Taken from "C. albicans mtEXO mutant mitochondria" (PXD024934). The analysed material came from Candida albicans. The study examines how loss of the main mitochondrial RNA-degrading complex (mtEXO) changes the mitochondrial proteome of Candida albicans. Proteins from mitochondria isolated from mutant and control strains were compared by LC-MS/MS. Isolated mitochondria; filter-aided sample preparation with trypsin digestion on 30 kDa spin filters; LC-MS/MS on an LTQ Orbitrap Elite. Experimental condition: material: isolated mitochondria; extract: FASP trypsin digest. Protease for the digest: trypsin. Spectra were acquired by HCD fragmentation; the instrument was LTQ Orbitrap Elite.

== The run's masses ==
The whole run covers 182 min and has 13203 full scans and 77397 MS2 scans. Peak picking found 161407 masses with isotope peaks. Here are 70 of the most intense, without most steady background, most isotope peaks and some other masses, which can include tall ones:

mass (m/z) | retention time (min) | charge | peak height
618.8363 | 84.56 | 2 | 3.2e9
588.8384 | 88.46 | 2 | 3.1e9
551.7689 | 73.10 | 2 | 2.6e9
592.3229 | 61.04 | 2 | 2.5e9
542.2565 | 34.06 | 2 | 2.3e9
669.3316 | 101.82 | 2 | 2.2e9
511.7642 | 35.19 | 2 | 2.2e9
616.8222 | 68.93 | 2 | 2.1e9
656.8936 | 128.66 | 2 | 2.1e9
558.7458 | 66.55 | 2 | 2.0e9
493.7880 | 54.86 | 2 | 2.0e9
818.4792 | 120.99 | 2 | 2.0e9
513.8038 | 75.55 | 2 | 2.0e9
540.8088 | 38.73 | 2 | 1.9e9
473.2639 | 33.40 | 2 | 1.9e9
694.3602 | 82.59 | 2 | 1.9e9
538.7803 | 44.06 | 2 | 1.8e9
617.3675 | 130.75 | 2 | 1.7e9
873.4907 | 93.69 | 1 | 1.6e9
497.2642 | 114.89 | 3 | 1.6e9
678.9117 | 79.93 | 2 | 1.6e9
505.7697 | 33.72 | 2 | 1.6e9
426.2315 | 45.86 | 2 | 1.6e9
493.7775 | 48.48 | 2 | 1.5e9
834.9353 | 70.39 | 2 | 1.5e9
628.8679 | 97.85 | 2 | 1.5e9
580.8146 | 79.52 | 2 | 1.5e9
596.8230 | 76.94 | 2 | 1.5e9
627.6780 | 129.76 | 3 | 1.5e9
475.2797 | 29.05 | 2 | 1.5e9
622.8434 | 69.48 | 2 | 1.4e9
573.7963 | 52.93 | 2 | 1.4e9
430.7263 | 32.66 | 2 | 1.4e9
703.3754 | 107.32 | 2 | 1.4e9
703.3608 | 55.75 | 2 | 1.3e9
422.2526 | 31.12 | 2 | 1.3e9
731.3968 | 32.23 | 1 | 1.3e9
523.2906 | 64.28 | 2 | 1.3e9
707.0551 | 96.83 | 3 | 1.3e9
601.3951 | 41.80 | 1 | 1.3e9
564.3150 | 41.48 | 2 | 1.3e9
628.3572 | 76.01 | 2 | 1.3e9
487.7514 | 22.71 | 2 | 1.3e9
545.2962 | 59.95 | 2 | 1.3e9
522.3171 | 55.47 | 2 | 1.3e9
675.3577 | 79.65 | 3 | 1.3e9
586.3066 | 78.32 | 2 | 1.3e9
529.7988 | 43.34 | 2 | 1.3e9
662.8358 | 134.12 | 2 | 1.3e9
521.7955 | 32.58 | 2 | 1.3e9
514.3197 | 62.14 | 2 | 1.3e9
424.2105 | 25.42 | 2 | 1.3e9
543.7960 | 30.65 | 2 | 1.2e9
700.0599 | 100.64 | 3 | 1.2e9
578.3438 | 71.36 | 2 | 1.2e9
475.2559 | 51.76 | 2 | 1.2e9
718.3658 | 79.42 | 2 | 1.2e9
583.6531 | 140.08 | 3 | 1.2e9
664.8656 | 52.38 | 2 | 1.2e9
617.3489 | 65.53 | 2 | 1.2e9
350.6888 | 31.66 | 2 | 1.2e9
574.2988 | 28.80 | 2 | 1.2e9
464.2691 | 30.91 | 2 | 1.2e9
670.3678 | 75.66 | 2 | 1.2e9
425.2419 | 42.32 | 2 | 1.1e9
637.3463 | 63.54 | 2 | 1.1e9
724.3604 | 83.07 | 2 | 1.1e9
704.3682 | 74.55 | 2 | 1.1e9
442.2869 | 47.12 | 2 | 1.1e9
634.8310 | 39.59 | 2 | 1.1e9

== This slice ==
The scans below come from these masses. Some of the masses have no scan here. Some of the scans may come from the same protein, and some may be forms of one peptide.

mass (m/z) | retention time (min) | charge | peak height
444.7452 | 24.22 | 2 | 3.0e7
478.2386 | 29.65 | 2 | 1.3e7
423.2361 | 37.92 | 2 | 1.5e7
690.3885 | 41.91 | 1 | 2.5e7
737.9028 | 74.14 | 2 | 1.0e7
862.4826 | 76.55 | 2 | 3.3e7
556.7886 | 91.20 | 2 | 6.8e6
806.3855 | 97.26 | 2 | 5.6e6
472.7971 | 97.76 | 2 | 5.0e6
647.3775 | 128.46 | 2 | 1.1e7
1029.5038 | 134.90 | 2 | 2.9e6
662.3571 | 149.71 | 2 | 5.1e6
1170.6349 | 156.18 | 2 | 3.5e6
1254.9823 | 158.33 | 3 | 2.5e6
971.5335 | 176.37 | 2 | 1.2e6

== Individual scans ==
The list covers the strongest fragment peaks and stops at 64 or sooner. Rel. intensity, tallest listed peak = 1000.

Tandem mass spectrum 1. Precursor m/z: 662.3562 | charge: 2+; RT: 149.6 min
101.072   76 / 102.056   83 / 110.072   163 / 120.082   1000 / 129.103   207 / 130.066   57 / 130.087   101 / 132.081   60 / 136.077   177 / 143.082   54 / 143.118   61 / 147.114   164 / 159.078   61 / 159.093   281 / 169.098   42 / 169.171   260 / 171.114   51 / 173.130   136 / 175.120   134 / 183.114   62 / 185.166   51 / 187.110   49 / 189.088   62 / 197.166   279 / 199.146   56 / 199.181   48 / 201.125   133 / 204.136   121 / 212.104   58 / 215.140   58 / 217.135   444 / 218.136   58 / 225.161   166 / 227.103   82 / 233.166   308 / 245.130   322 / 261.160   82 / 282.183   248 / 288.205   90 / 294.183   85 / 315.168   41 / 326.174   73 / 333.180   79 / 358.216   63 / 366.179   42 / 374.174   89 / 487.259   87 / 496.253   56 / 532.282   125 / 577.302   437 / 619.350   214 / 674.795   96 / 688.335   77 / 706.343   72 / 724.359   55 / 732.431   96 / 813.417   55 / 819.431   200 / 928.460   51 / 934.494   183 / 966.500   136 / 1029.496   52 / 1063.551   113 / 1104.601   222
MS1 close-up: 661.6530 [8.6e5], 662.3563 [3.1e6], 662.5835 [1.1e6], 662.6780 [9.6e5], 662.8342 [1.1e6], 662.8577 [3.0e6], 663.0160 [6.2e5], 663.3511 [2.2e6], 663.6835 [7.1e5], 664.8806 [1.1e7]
Proposed peptide: FLPFLEPFEGK
Match probability: 99%
Protein: RNA polymerase II subunit B1 CTD phosphatase RPAP2 homolog (CAALFM_C600700CA, A0A1D8PPG0)
Peak identities:
- 147.114: y1 +K
- 204.136: y2 +G
- 333.180: y3 +E
- 577.302: y5 +PF
- 706.343: y6 +E
- 819.431: y7 +L
- 966.500: y8 +F
- 1063.551: y9 +P
- 532.282: y9^2
- 261.160: b2 +FL
- 358.216: b3 +P
- 129.103: y1-H2O
- 130.087: y1-NH3
- 187.110: y2-NH3
- 315.168: y3-H2O
- 688.335: y6-H2O
- 233.166: a2
- 374.174: int EPF
- 487.259: int PFLE
- 102.056: imm(E)
- 120.082: imm(F)

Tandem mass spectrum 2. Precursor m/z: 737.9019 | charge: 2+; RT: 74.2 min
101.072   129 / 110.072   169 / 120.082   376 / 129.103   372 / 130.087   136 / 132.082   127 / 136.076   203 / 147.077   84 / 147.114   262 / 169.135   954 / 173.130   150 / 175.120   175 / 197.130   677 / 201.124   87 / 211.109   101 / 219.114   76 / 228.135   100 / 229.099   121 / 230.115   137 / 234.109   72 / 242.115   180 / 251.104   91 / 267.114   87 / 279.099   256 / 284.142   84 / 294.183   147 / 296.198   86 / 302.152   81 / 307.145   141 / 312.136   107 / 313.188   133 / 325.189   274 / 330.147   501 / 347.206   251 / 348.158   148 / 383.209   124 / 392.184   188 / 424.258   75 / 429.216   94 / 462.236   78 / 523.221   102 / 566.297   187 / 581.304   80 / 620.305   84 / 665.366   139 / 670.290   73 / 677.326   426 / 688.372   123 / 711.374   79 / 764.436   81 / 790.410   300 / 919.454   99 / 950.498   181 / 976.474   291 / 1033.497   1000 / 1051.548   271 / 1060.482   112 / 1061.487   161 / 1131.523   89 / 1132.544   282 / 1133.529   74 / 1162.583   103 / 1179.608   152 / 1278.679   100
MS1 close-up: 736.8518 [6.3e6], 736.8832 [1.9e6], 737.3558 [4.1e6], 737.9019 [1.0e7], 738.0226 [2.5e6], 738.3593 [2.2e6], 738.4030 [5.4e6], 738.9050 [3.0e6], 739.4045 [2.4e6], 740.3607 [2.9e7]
Proposed peptide: VPVQTGEVVSNAFK
Match probability: 99%
Protein: E3 ubiquitin-protein ligase (UBR1, A0A1D8PLP8)
Peak identities:
- 147.114: y1 +K
- 294.183: y2 +F
- 566.297: y5 +SNA
- 665.366: y6 +V
- 764.436: y7 +V
- 950.498: y9 +GE
- 1051.548: y10 +T
- 1179.608: y11 +Q
- 1278.679: y12 +V
- 688.372: y13^2 +P
- 197.130: b2 +VP
- 296.198: b3 +V
- 424.258: b4 +Q
- 711.374: b7 +TGE
- 129.103: y1-H2O
- 130.087: y1-NH3
- 462.236: y4-NH3
- 1162.583: y11-NH3
- 581.304: y11-H2O^2
- 169.135: a2
- 325.189: int PVQ
- 101.072: imm(Q)
- 120.082: imm(F)
Likely interfering peptide: SGPVAGGIYFSEC[Carbamidomethyl]K [z=2] - b3 242.115, y2 307.145, y4 523.221, y5 670.290, y9 1060.482, y10 1131.523

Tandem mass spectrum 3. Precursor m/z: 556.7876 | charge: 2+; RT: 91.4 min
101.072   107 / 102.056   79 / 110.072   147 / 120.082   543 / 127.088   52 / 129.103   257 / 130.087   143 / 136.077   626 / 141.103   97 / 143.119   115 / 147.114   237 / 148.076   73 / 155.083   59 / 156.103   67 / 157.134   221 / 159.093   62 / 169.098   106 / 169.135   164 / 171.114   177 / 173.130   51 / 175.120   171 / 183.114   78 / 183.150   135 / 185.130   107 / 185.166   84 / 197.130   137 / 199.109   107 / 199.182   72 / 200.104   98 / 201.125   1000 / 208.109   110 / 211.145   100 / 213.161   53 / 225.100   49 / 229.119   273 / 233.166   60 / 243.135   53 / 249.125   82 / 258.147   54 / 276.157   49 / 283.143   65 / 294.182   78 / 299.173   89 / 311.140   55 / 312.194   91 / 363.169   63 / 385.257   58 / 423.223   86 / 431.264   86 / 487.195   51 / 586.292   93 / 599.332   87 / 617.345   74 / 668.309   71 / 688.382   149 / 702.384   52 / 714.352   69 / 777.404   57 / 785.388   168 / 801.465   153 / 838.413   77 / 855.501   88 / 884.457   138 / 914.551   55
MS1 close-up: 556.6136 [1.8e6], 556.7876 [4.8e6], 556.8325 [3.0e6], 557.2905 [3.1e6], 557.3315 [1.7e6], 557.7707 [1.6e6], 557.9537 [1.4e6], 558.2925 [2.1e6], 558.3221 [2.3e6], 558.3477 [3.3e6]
Proposed peptide: DIVAQYFEK
Match probability: 99%
Protein: Corticosteroid-binding protein (CBP1, P31225)
Peak identities:
- 147.114: y1 +K
- 276.157: y2 +E
- 423.223: y3 +F
- 586.292: y4 +Y
- 714.352: y5 +Q
- 785.388: y6 +A
- 884.457: y7 +V
- 229.119: b2 +DI
- 129.103: y1-H2O
- 130.087: y1-NH3
- 258.147: y2-H2O
- 201.125: a2
- 143.119: int VA-CO
- 171.114: int VA
- 185.166: int IV-CO
- 200.104: int AQ
- 213.161: int IV
- 283.143: int YF-CO
- 299.173: int VAQ
- 311.140: int YF
- 363.169: int AQY
- 101.072: imm(Q)
- 102.056: imm(E)
- 120.082: imm(F)
- 136.077: imm(Y)

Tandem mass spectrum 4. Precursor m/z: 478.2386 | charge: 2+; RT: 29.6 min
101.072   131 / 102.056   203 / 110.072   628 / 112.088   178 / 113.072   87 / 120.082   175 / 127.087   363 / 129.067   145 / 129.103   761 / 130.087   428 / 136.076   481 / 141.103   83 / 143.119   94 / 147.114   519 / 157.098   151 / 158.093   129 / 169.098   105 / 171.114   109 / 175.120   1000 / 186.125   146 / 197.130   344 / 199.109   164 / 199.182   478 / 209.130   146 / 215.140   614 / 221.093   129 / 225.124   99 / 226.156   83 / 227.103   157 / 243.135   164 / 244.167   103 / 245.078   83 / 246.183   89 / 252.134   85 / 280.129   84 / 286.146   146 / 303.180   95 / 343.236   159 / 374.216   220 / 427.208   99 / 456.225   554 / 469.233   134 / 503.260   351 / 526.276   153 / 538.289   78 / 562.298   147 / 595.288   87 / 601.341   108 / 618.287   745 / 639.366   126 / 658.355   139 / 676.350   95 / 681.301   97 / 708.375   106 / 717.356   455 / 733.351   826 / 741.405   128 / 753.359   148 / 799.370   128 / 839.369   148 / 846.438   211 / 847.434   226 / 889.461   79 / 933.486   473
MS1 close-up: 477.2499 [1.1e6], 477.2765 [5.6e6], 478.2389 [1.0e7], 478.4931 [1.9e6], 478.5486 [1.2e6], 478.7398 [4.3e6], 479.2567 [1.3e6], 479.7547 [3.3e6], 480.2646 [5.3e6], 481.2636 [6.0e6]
Proposed peptide: TGVC[Carbamidomethyl]YLSR
Match probability: 90%
Protein: Pre-rRNA-processing protein ESF2 (ESF2, Q59YL9)
Peak identities:
- 175.120: y1 +R
- 538.289: y4 +YLS
- 158.093: y1-NH3
- 681.301: y5-NH3
- 469.233: precursor-H2O^2
- 112.088: imm(R-NH3)
- 136.076: imm(Y)

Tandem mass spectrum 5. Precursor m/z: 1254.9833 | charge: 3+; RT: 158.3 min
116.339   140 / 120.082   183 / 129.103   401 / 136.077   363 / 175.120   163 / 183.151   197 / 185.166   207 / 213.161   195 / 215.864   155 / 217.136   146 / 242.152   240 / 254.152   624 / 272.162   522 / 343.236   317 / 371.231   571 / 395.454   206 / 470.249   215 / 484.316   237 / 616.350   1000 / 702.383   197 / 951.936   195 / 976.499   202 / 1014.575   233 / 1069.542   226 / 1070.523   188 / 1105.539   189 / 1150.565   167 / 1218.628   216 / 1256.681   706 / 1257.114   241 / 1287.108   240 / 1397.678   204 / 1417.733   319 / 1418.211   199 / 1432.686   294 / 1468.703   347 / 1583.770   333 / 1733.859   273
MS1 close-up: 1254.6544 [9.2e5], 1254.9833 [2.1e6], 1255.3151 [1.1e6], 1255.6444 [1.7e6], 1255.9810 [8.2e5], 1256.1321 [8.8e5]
Proposed peptide: ASLVILTQAPLTNYLETHPDQAWQYYQPMLQK via the M+2 peak
Match probability: 55%
Protein: Corticosteroid-binding protein (CBP1, P31225), if the peptide is right
Peak identities:
- 616.350: y5
- 1070.523: y8 +YYQ
- 1583.770: y12
- 1432.686: y23^2
- 272.162: b3 +ASL
- 371.231: b4 +V
- 484.316: b5 +I
- 129.103: y1-H2O
- 254.152: b3-H2O
- 343.236: a4
- 702.383: int PLTNYL
- 136.077: imm(Y)

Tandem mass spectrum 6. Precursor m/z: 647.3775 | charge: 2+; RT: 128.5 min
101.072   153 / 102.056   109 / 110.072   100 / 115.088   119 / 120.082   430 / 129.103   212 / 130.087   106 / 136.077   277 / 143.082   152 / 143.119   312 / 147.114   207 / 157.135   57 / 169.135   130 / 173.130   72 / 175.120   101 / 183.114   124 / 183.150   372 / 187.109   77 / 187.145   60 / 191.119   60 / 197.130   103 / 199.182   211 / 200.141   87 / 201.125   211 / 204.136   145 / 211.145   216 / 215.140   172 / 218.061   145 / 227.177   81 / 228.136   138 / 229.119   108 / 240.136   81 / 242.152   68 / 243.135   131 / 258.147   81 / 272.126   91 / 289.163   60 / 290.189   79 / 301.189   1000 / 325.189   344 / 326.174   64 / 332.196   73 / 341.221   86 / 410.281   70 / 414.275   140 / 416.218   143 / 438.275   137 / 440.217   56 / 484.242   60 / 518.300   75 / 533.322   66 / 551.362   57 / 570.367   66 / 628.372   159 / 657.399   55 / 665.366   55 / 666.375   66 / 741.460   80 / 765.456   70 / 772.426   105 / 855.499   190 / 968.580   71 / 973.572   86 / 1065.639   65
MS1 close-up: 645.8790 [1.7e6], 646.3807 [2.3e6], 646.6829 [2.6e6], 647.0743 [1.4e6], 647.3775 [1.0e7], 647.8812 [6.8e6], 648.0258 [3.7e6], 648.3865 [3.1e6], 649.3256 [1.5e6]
Proposed peptide: LDPLNILVDPGK
Match probability: 99%
Protein: E3 ubiquitin-protein ligase (UBR1, A0A1D8PLP8)
Peak identities:
- 147.114: y1 +K
- 204.136: y2 +G
- 301.189: y3 +P
- 416.218: y4 +D
- 628.372: y6 +LV
- 741.460: y7 +I
- 855.499: y8 +N
- 968.580: y9 +L
- 1065.639: y10 +P
- 533.322: y10^2
- 229.119: b2 +LD
- 326.174: b3 +P
- 129.103: y1-H2O
- 130.087: y1-NH3
- 187.109: y2-NH3
- 201.125: a2
- 325.189: int PLN
- 341.221: int LNI
- 438.275: int PLNI
- 440.217: int DPLN
- 551.362: int PLNIL

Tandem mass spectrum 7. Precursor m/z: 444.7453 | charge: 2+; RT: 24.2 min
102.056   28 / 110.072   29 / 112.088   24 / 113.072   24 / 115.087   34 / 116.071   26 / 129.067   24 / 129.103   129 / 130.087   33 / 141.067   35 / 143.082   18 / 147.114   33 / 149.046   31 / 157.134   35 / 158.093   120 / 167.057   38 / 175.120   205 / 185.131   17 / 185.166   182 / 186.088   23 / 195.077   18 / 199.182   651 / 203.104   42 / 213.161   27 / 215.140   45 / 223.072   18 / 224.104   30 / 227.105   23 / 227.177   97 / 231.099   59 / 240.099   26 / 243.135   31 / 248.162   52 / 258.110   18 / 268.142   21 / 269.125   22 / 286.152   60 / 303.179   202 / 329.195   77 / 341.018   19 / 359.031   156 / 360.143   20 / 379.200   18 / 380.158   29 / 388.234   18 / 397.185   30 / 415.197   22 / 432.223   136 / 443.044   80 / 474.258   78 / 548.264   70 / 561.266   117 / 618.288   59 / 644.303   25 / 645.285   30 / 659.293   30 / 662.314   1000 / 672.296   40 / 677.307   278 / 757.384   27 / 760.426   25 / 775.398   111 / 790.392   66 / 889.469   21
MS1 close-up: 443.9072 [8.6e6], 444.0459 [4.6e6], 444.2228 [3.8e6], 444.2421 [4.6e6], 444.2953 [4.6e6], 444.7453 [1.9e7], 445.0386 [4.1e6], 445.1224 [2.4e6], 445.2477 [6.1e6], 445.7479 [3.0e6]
Proposed peptide: LITEEQR
Match probability: 99%
Protein: Corticosteroid-binding protein (CBP1, P31225) (or a close relative)
Peak identities:
- 175.120: y1 +R
- 303.179: y2 +Q
- 432.223: y3 +E
- 561.266: y4 +E
- 662.314: y5 +T
- 775.398: y6 +I
- 227.177: b2 +LI
- 158.093: y1-NH3
- 286.152: y2-NH3
- 415.197: y3-NH3
- 644.303: y5-H2O
- 645.285: y5-NH3
- 757.384: y6-H2O
- 379.200: y6-H2O^2
- 199.182: a2
- 203.104: int TE-CO
- 215.140: int IT
- 231.099: int TE
- 240.099: int EQ-H2O
- 258.110: int EQ
- 360.143: int TEE
- 102.056: imm(E)
- 112.088: imm(R-NH3)
Likely interfering peptide: VIEC[Carbamidomethyl]NVR [z=2] - b2 213.161, y3 388.234, y4 548.264, y5 677.307, y6 790.392

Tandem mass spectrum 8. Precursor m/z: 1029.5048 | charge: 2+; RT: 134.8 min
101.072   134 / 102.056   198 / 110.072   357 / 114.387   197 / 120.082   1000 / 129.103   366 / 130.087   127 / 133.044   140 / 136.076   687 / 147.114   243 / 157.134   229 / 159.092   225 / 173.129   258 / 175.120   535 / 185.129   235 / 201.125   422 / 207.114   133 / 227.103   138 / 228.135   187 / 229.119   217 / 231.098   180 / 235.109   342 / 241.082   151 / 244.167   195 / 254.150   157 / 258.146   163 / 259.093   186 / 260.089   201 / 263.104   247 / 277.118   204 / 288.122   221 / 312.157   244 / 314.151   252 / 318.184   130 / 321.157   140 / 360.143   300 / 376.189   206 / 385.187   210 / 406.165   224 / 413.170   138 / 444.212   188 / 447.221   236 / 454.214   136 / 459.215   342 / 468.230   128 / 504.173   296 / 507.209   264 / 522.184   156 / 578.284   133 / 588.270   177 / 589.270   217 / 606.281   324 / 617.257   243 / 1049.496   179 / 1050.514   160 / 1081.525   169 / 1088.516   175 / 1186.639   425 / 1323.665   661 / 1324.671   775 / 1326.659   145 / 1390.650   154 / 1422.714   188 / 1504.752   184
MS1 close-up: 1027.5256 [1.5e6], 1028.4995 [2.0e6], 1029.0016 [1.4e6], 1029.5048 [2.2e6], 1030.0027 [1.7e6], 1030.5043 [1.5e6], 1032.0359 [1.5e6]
Proposed peptide: DFDGSIVPEGEFNYLVQK via the M+1 peak
Match probability: 80%
Protein: Ribosome quality control complex subunit 2 (CAALFM_CR01820WA, A0A1D8PS32), if the peptide is right
Peak identities:
- 147.114: y1 +K
- 1323.665: y11
- 1422.714: y12 +V
- 263.104: b2 +DF
- 522.184: b5 +DGS
- 129.103: y1-H2O
- 130.087: y1-NH3
- 258.146: y2-NH3
- 504.173: b5-H2O
- 617.257: b6-H2O
- 235.109: a2
- 260.089: int DGS
- 413.170: int PEGE
- 101.072: imm(Q)
- 102.056: imm(E)
- 120.082: imm(F)
- 136.076: imm(Y)
- 1324.671: y11 13C

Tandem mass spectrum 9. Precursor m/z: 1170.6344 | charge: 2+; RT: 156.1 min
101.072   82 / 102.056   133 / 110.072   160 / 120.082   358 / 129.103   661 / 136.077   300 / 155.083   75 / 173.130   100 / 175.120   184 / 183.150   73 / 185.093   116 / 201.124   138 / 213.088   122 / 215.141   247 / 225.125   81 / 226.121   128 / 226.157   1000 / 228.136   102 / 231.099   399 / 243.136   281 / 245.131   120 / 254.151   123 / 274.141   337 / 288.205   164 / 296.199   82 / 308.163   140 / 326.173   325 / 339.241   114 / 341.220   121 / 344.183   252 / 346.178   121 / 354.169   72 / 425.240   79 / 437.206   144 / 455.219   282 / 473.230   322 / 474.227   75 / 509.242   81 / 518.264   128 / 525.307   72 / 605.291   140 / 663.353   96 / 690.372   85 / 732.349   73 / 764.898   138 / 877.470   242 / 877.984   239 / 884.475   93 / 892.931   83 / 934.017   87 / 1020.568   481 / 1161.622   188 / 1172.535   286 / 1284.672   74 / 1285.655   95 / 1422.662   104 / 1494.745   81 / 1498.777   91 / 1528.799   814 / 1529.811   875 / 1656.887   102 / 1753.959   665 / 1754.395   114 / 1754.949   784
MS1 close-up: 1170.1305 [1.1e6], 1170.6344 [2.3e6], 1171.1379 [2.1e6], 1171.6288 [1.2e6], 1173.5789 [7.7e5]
Proposed peptide: ELTELPKPFTYPLFAVNFGR via the M+1 peak
Match probability: 99%
Protein: Corticosteroid-binding protein (CBP1, P31225)
Peak identities:
- 175.120: y1 +R
- 663.353: y6
- 1020.568: y9 +PLF
- 1284.672: y11 +TY
- 1528.799: y13 +PF
- 764.898: y13^2
- 1656.887: y14 +K
- 1753.959: y15 +P
- 877.470: y15^2
- 934.017: y16^2 +L
- 243.136: b2 +EL
- 344.183: b3 +T
- 473.230: b4 +E
- 1529.811: b13
- 225.125: b2-H2O
- 326.173: b3-H2O
- 455.219: b4-H2O
- 102.056: a1
- 215.141: a2
- 1161.622: precursor-NH3^2
- 213.088: int TE-H2O
- 226.157: int PK
- 231.099: int TE
- 245.131: int PF
- 339.241: int LPK
- 346.178: int PFT
- 509.242: int PFTY
- 120.082: imm(F)
- 136.077: imm(Y)
- 1754.949: y15 13C

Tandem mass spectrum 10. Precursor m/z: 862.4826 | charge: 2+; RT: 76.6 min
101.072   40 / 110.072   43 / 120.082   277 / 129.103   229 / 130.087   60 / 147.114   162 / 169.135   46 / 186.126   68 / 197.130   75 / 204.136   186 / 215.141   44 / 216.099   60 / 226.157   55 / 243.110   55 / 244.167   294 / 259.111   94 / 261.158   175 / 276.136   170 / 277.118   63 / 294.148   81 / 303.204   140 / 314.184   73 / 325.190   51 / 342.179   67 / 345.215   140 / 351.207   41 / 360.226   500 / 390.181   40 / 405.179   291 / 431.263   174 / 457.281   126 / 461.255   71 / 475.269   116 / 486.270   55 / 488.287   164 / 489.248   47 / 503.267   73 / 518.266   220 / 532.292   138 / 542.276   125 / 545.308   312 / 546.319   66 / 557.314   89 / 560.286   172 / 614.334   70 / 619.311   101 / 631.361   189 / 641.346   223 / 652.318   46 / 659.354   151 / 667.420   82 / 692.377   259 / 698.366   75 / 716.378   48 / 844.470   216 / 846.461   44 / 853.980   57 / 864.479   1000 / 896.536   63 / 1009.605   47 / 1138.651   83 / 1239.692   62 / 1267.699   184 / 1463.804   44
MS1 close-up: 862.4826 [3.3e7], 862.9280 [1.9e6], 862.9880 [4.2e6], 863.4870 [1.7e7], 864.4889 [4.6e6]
Proposed peptide: RIPESSLLLEEPVNK
Match probability: 90%
Protein: Corticosteroid-binding protein (CBP1, P31225)
Peak identities:
- 147.114: y1 +K
- 261.158: y2 +N
- 360.226: y3 +V
- 457.281: y4 +P
- 896.536: b8
- 1009.605: b9 +L
- 1138.651: b10 +E
- 1267.699: b11 +E
- 1463.804: b13 +PV
- 129.103: y1-H2O
- 130.087: y1-NH3
- 853.980: precursor-NH3^2

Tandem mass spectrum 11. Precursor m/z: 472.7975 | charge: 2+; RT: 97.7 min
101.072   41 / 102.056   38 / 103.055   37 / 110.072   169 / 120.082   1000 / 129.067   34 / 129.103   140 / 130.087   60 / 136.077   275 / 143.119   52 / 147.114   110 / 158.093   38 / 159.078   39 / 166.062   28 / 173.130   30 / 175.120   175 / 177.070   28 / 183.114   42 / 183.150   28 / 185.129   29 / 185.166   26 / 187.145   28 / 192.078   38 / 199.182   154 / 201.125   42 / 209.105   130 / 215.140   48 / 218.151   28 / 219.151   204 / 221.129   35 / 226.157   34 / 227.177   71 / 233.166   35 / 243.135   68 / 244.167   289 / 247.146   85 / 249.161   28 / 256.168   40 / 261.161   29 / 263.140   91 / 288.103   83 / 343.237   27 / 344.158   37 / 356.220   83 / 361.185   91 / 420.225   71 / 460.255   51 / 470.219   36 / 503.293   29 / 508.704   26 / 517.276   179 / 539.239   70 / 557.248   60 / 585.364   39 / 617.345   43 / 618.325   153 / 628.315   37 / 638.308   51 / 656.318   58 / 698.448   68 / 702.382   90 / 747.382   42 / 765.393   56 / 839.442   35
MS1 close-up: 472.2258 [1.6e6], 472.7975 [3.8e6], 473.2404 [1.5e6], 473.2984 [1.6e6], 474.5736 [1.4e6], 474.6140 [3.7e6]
Proposed peptide: VFLIEVPK
Match probability: 99%
Protein: E3 ubiquitin-protein ligase (UBR1, A0A1D8PLP8)
Peak identities:
- 147.114: y1 +K
- 244.167: y2 +P
- 343.237: y3 +V
- 585.364: y5 +IE
- 698.448: y6 +L
- 247.146: b2 +VF
- 129.103: y1-H2O
- 130.087: y1-NH3
- 226.157: y2-H2O
- 219.151: a2
- 356.220: int LIE
- 503.293: int FLIE
- 102.056: imm(E)
- 120.082: imm(F)

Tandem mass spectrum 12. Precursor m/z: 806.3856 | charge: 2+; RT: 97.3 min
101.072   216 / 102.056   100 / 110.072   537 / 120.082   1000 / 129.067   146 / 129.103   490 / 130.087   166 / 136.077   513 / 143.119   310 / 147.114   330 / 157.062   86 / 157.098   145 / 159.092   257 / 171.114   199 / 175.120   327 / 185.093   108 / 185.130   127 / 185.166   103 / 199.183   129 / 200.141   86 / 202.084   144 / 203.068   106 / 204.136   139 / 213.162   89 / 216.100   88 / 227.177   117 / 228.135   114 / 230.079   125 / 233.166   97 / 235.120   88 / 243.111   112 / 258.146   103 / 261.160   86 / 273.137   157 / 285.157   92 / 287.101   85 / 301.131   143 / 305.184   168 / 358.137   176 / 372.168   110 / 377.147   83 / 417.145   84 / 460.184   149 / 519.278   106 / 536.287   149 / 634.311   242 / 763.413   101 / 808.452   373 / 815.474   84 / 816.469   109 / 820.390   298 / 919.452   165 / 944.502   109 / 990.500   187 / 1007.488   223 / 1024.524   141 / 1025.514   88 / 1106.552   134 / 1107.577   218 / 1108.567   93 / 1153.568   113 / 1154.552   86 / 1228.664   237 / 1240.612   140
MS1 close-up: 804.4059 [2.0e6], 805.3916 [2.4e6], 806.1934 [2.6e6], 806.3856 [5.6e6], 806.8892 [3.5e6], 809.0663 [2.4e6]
Proposed peptide: AGNDFVDENIGNFAK via the M+1 peak
Match probability: 99%
Protein: E3 ubiquitin-protein ligase (UBR1, A0A1D8PLP8)
Peak identities:
- 147.114: y1 +K
- 536.287: y5
- 763.413: y7 +NI
- 1007.488: y9 +DE
- 1106.552: y10 +V
- 129.067: b2 +AG
- 243.111: b3 +N
- 358.137: b4 +D
- 129.103: y1-H2O
- 130.087: y1-NH3
- 200.141: y2-H2O
- 101.072: a2
- 285.157: int NIG
- 287.101: int GND
- 377.147: int NDF
- 102.056: imm(E)
- 120.082: imm(F)

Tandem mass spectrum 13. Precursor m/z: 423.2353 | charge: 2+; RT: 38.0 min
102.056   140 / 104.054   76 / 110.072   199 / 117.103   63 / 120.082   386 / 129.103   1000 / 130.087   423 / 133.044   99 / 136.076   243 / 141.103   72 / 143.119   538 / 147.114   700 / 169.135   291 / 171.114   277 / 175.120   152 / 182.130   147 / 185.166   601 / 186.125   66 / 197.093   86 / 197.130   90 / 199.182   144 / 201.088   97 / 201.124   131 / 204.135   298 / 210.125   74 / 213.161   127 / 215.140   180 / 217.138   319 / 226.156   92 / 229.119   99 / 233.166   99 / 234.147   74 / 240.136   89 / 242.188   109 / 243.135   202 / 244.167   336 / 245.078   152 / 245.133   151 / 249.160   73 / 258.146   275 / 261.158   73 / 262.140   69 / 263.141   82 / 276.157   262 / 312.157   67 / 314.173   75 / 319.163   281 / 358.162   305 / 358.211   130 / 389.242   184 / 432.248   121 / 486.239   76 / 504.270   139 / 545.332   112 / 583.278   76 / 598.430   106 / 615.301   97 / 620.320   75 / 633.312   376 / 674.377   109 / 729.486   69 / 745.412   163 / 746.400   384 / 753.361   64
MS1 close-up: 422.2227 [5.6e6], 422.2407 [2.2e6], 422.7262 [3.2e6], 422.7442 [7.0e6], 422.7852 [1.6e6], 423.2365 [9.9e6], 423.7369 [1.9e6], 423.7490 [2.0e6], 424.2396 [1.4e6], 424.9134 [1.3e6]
Proposed peptide: VLEDIEK
Match probability: 99%
Protein: Corticosteroid-binding protein (CBP1, P31225)
Peak identities:
- 147.114: y1 +K
- 276.157: y2 +E
- 389.242: y3 +I
- 504.270: y4 +D
- 633.312: y5 +E
- 746.400: y6 +L
- 213.161: b2 +VL
- 129.103: y1-H2O
- 130.087: y1-NH3
- 258.146: y2-H2O
- 615.301: y5-H2O
- 185.166: a2
- 358.162: int LED
- 102.056: imm(E)

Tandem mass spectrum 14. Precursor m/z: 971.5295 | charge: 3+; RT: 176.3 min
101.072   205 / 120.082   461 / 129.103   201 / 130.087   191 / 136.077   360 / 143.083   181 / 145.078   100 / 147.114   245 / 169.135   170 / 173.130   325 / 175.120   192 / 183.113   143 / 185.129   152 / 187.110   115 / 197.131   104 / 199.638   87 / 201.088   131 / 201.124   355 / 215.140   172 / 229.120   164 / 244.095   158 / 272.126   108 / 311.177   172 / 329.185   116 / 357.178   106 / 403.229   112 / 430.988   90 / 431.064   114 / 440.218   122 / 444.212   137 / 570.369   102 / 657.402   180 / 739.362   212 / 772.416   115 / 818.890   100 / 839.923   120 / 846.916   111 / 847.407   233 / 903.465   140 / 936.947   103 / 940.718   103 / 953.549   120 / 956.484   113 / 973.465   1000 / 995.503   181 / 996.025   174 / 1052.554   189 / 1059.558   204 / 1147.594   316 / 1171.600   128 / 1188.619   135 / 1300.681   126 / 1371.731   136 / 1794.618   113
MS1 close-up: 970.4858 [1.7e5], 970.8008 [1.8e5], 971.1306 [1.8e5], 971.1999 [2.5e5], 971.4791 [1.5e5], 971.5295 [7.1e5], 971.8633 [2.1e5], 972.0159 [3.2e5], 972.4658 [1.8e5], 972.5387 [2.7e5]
Proposed peptide: no reliable match

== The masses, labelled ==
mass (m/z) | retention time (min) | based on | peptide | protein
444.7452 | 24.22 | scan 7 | LITEEQR | CBP1 (or a close relative)
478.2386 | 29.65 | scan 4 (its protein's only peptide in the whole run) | TGVC[Carbamidomethyl]YLSR | ESF2 (rests on one peptide)
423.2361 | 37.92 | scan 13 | VLEDIEK | CBP1
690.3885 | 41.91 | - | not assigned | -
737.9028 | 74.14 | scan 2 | VPVQTGEVVSNAFK | UBR1
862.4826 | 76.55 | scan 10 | RIPESSLLLEEPVNK | CBP1
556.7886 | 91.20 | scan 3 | DIVAQYFEK | CBP1
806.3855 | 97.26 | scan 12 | AGNDFVDENIGNFAK via the M+1 peak | UBR1
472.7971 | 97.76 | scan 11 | VFLIEVPK | UBR1
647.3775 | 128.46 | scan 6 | LDPLNILVDPGK | UBR1
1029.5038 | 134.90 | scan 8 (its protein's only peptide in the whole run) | DFDGSIVPEGEFNYLVQK via the M+1 peak (uncertain) | Ribosome quality control complex subunit 2 (A0A1D8PS32), if the peptide is right (rests on one peptide)
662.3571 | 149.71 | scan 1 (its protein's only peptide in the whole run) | FLPFLEPFEGK | RNA polymerase II subunit B1 CTD phosphatase RPAP2 homolog (A0A1D8PPG0) (rests on one peptide)
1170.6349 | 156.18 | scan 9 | ELTELPKPFTYPLFAVNFGR via the M+1 peak | CBP1
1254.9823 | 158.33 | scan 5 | ASLVILTQAPLTNYLETHPDQAWQYYQPMLQK via the M+2 peak (uncertain) | CBP1, if the peptide is right
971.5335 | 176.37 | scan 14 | not assigned | -

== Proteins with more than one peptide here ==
- Scans 2, 6, 11 and 12: 4 peptides of E3 ubiquitin-protein ligase (UBR1, A0A1D8PLP8). These scans cover residues 8-15, 909-920, 952-966 and 1167-1180 of its 1787 residues.
- Scans 3, 7, 9, 10 and 13: 5 peptides of Corticosteroid-binding protein (CBP1, P31225). These scans cover residues 120-126, 145-153, 157-163, 214-228 and 329-348 of its 489 residues. 1 of the peptides could also come from a close relative. Scan 5 may belong here too.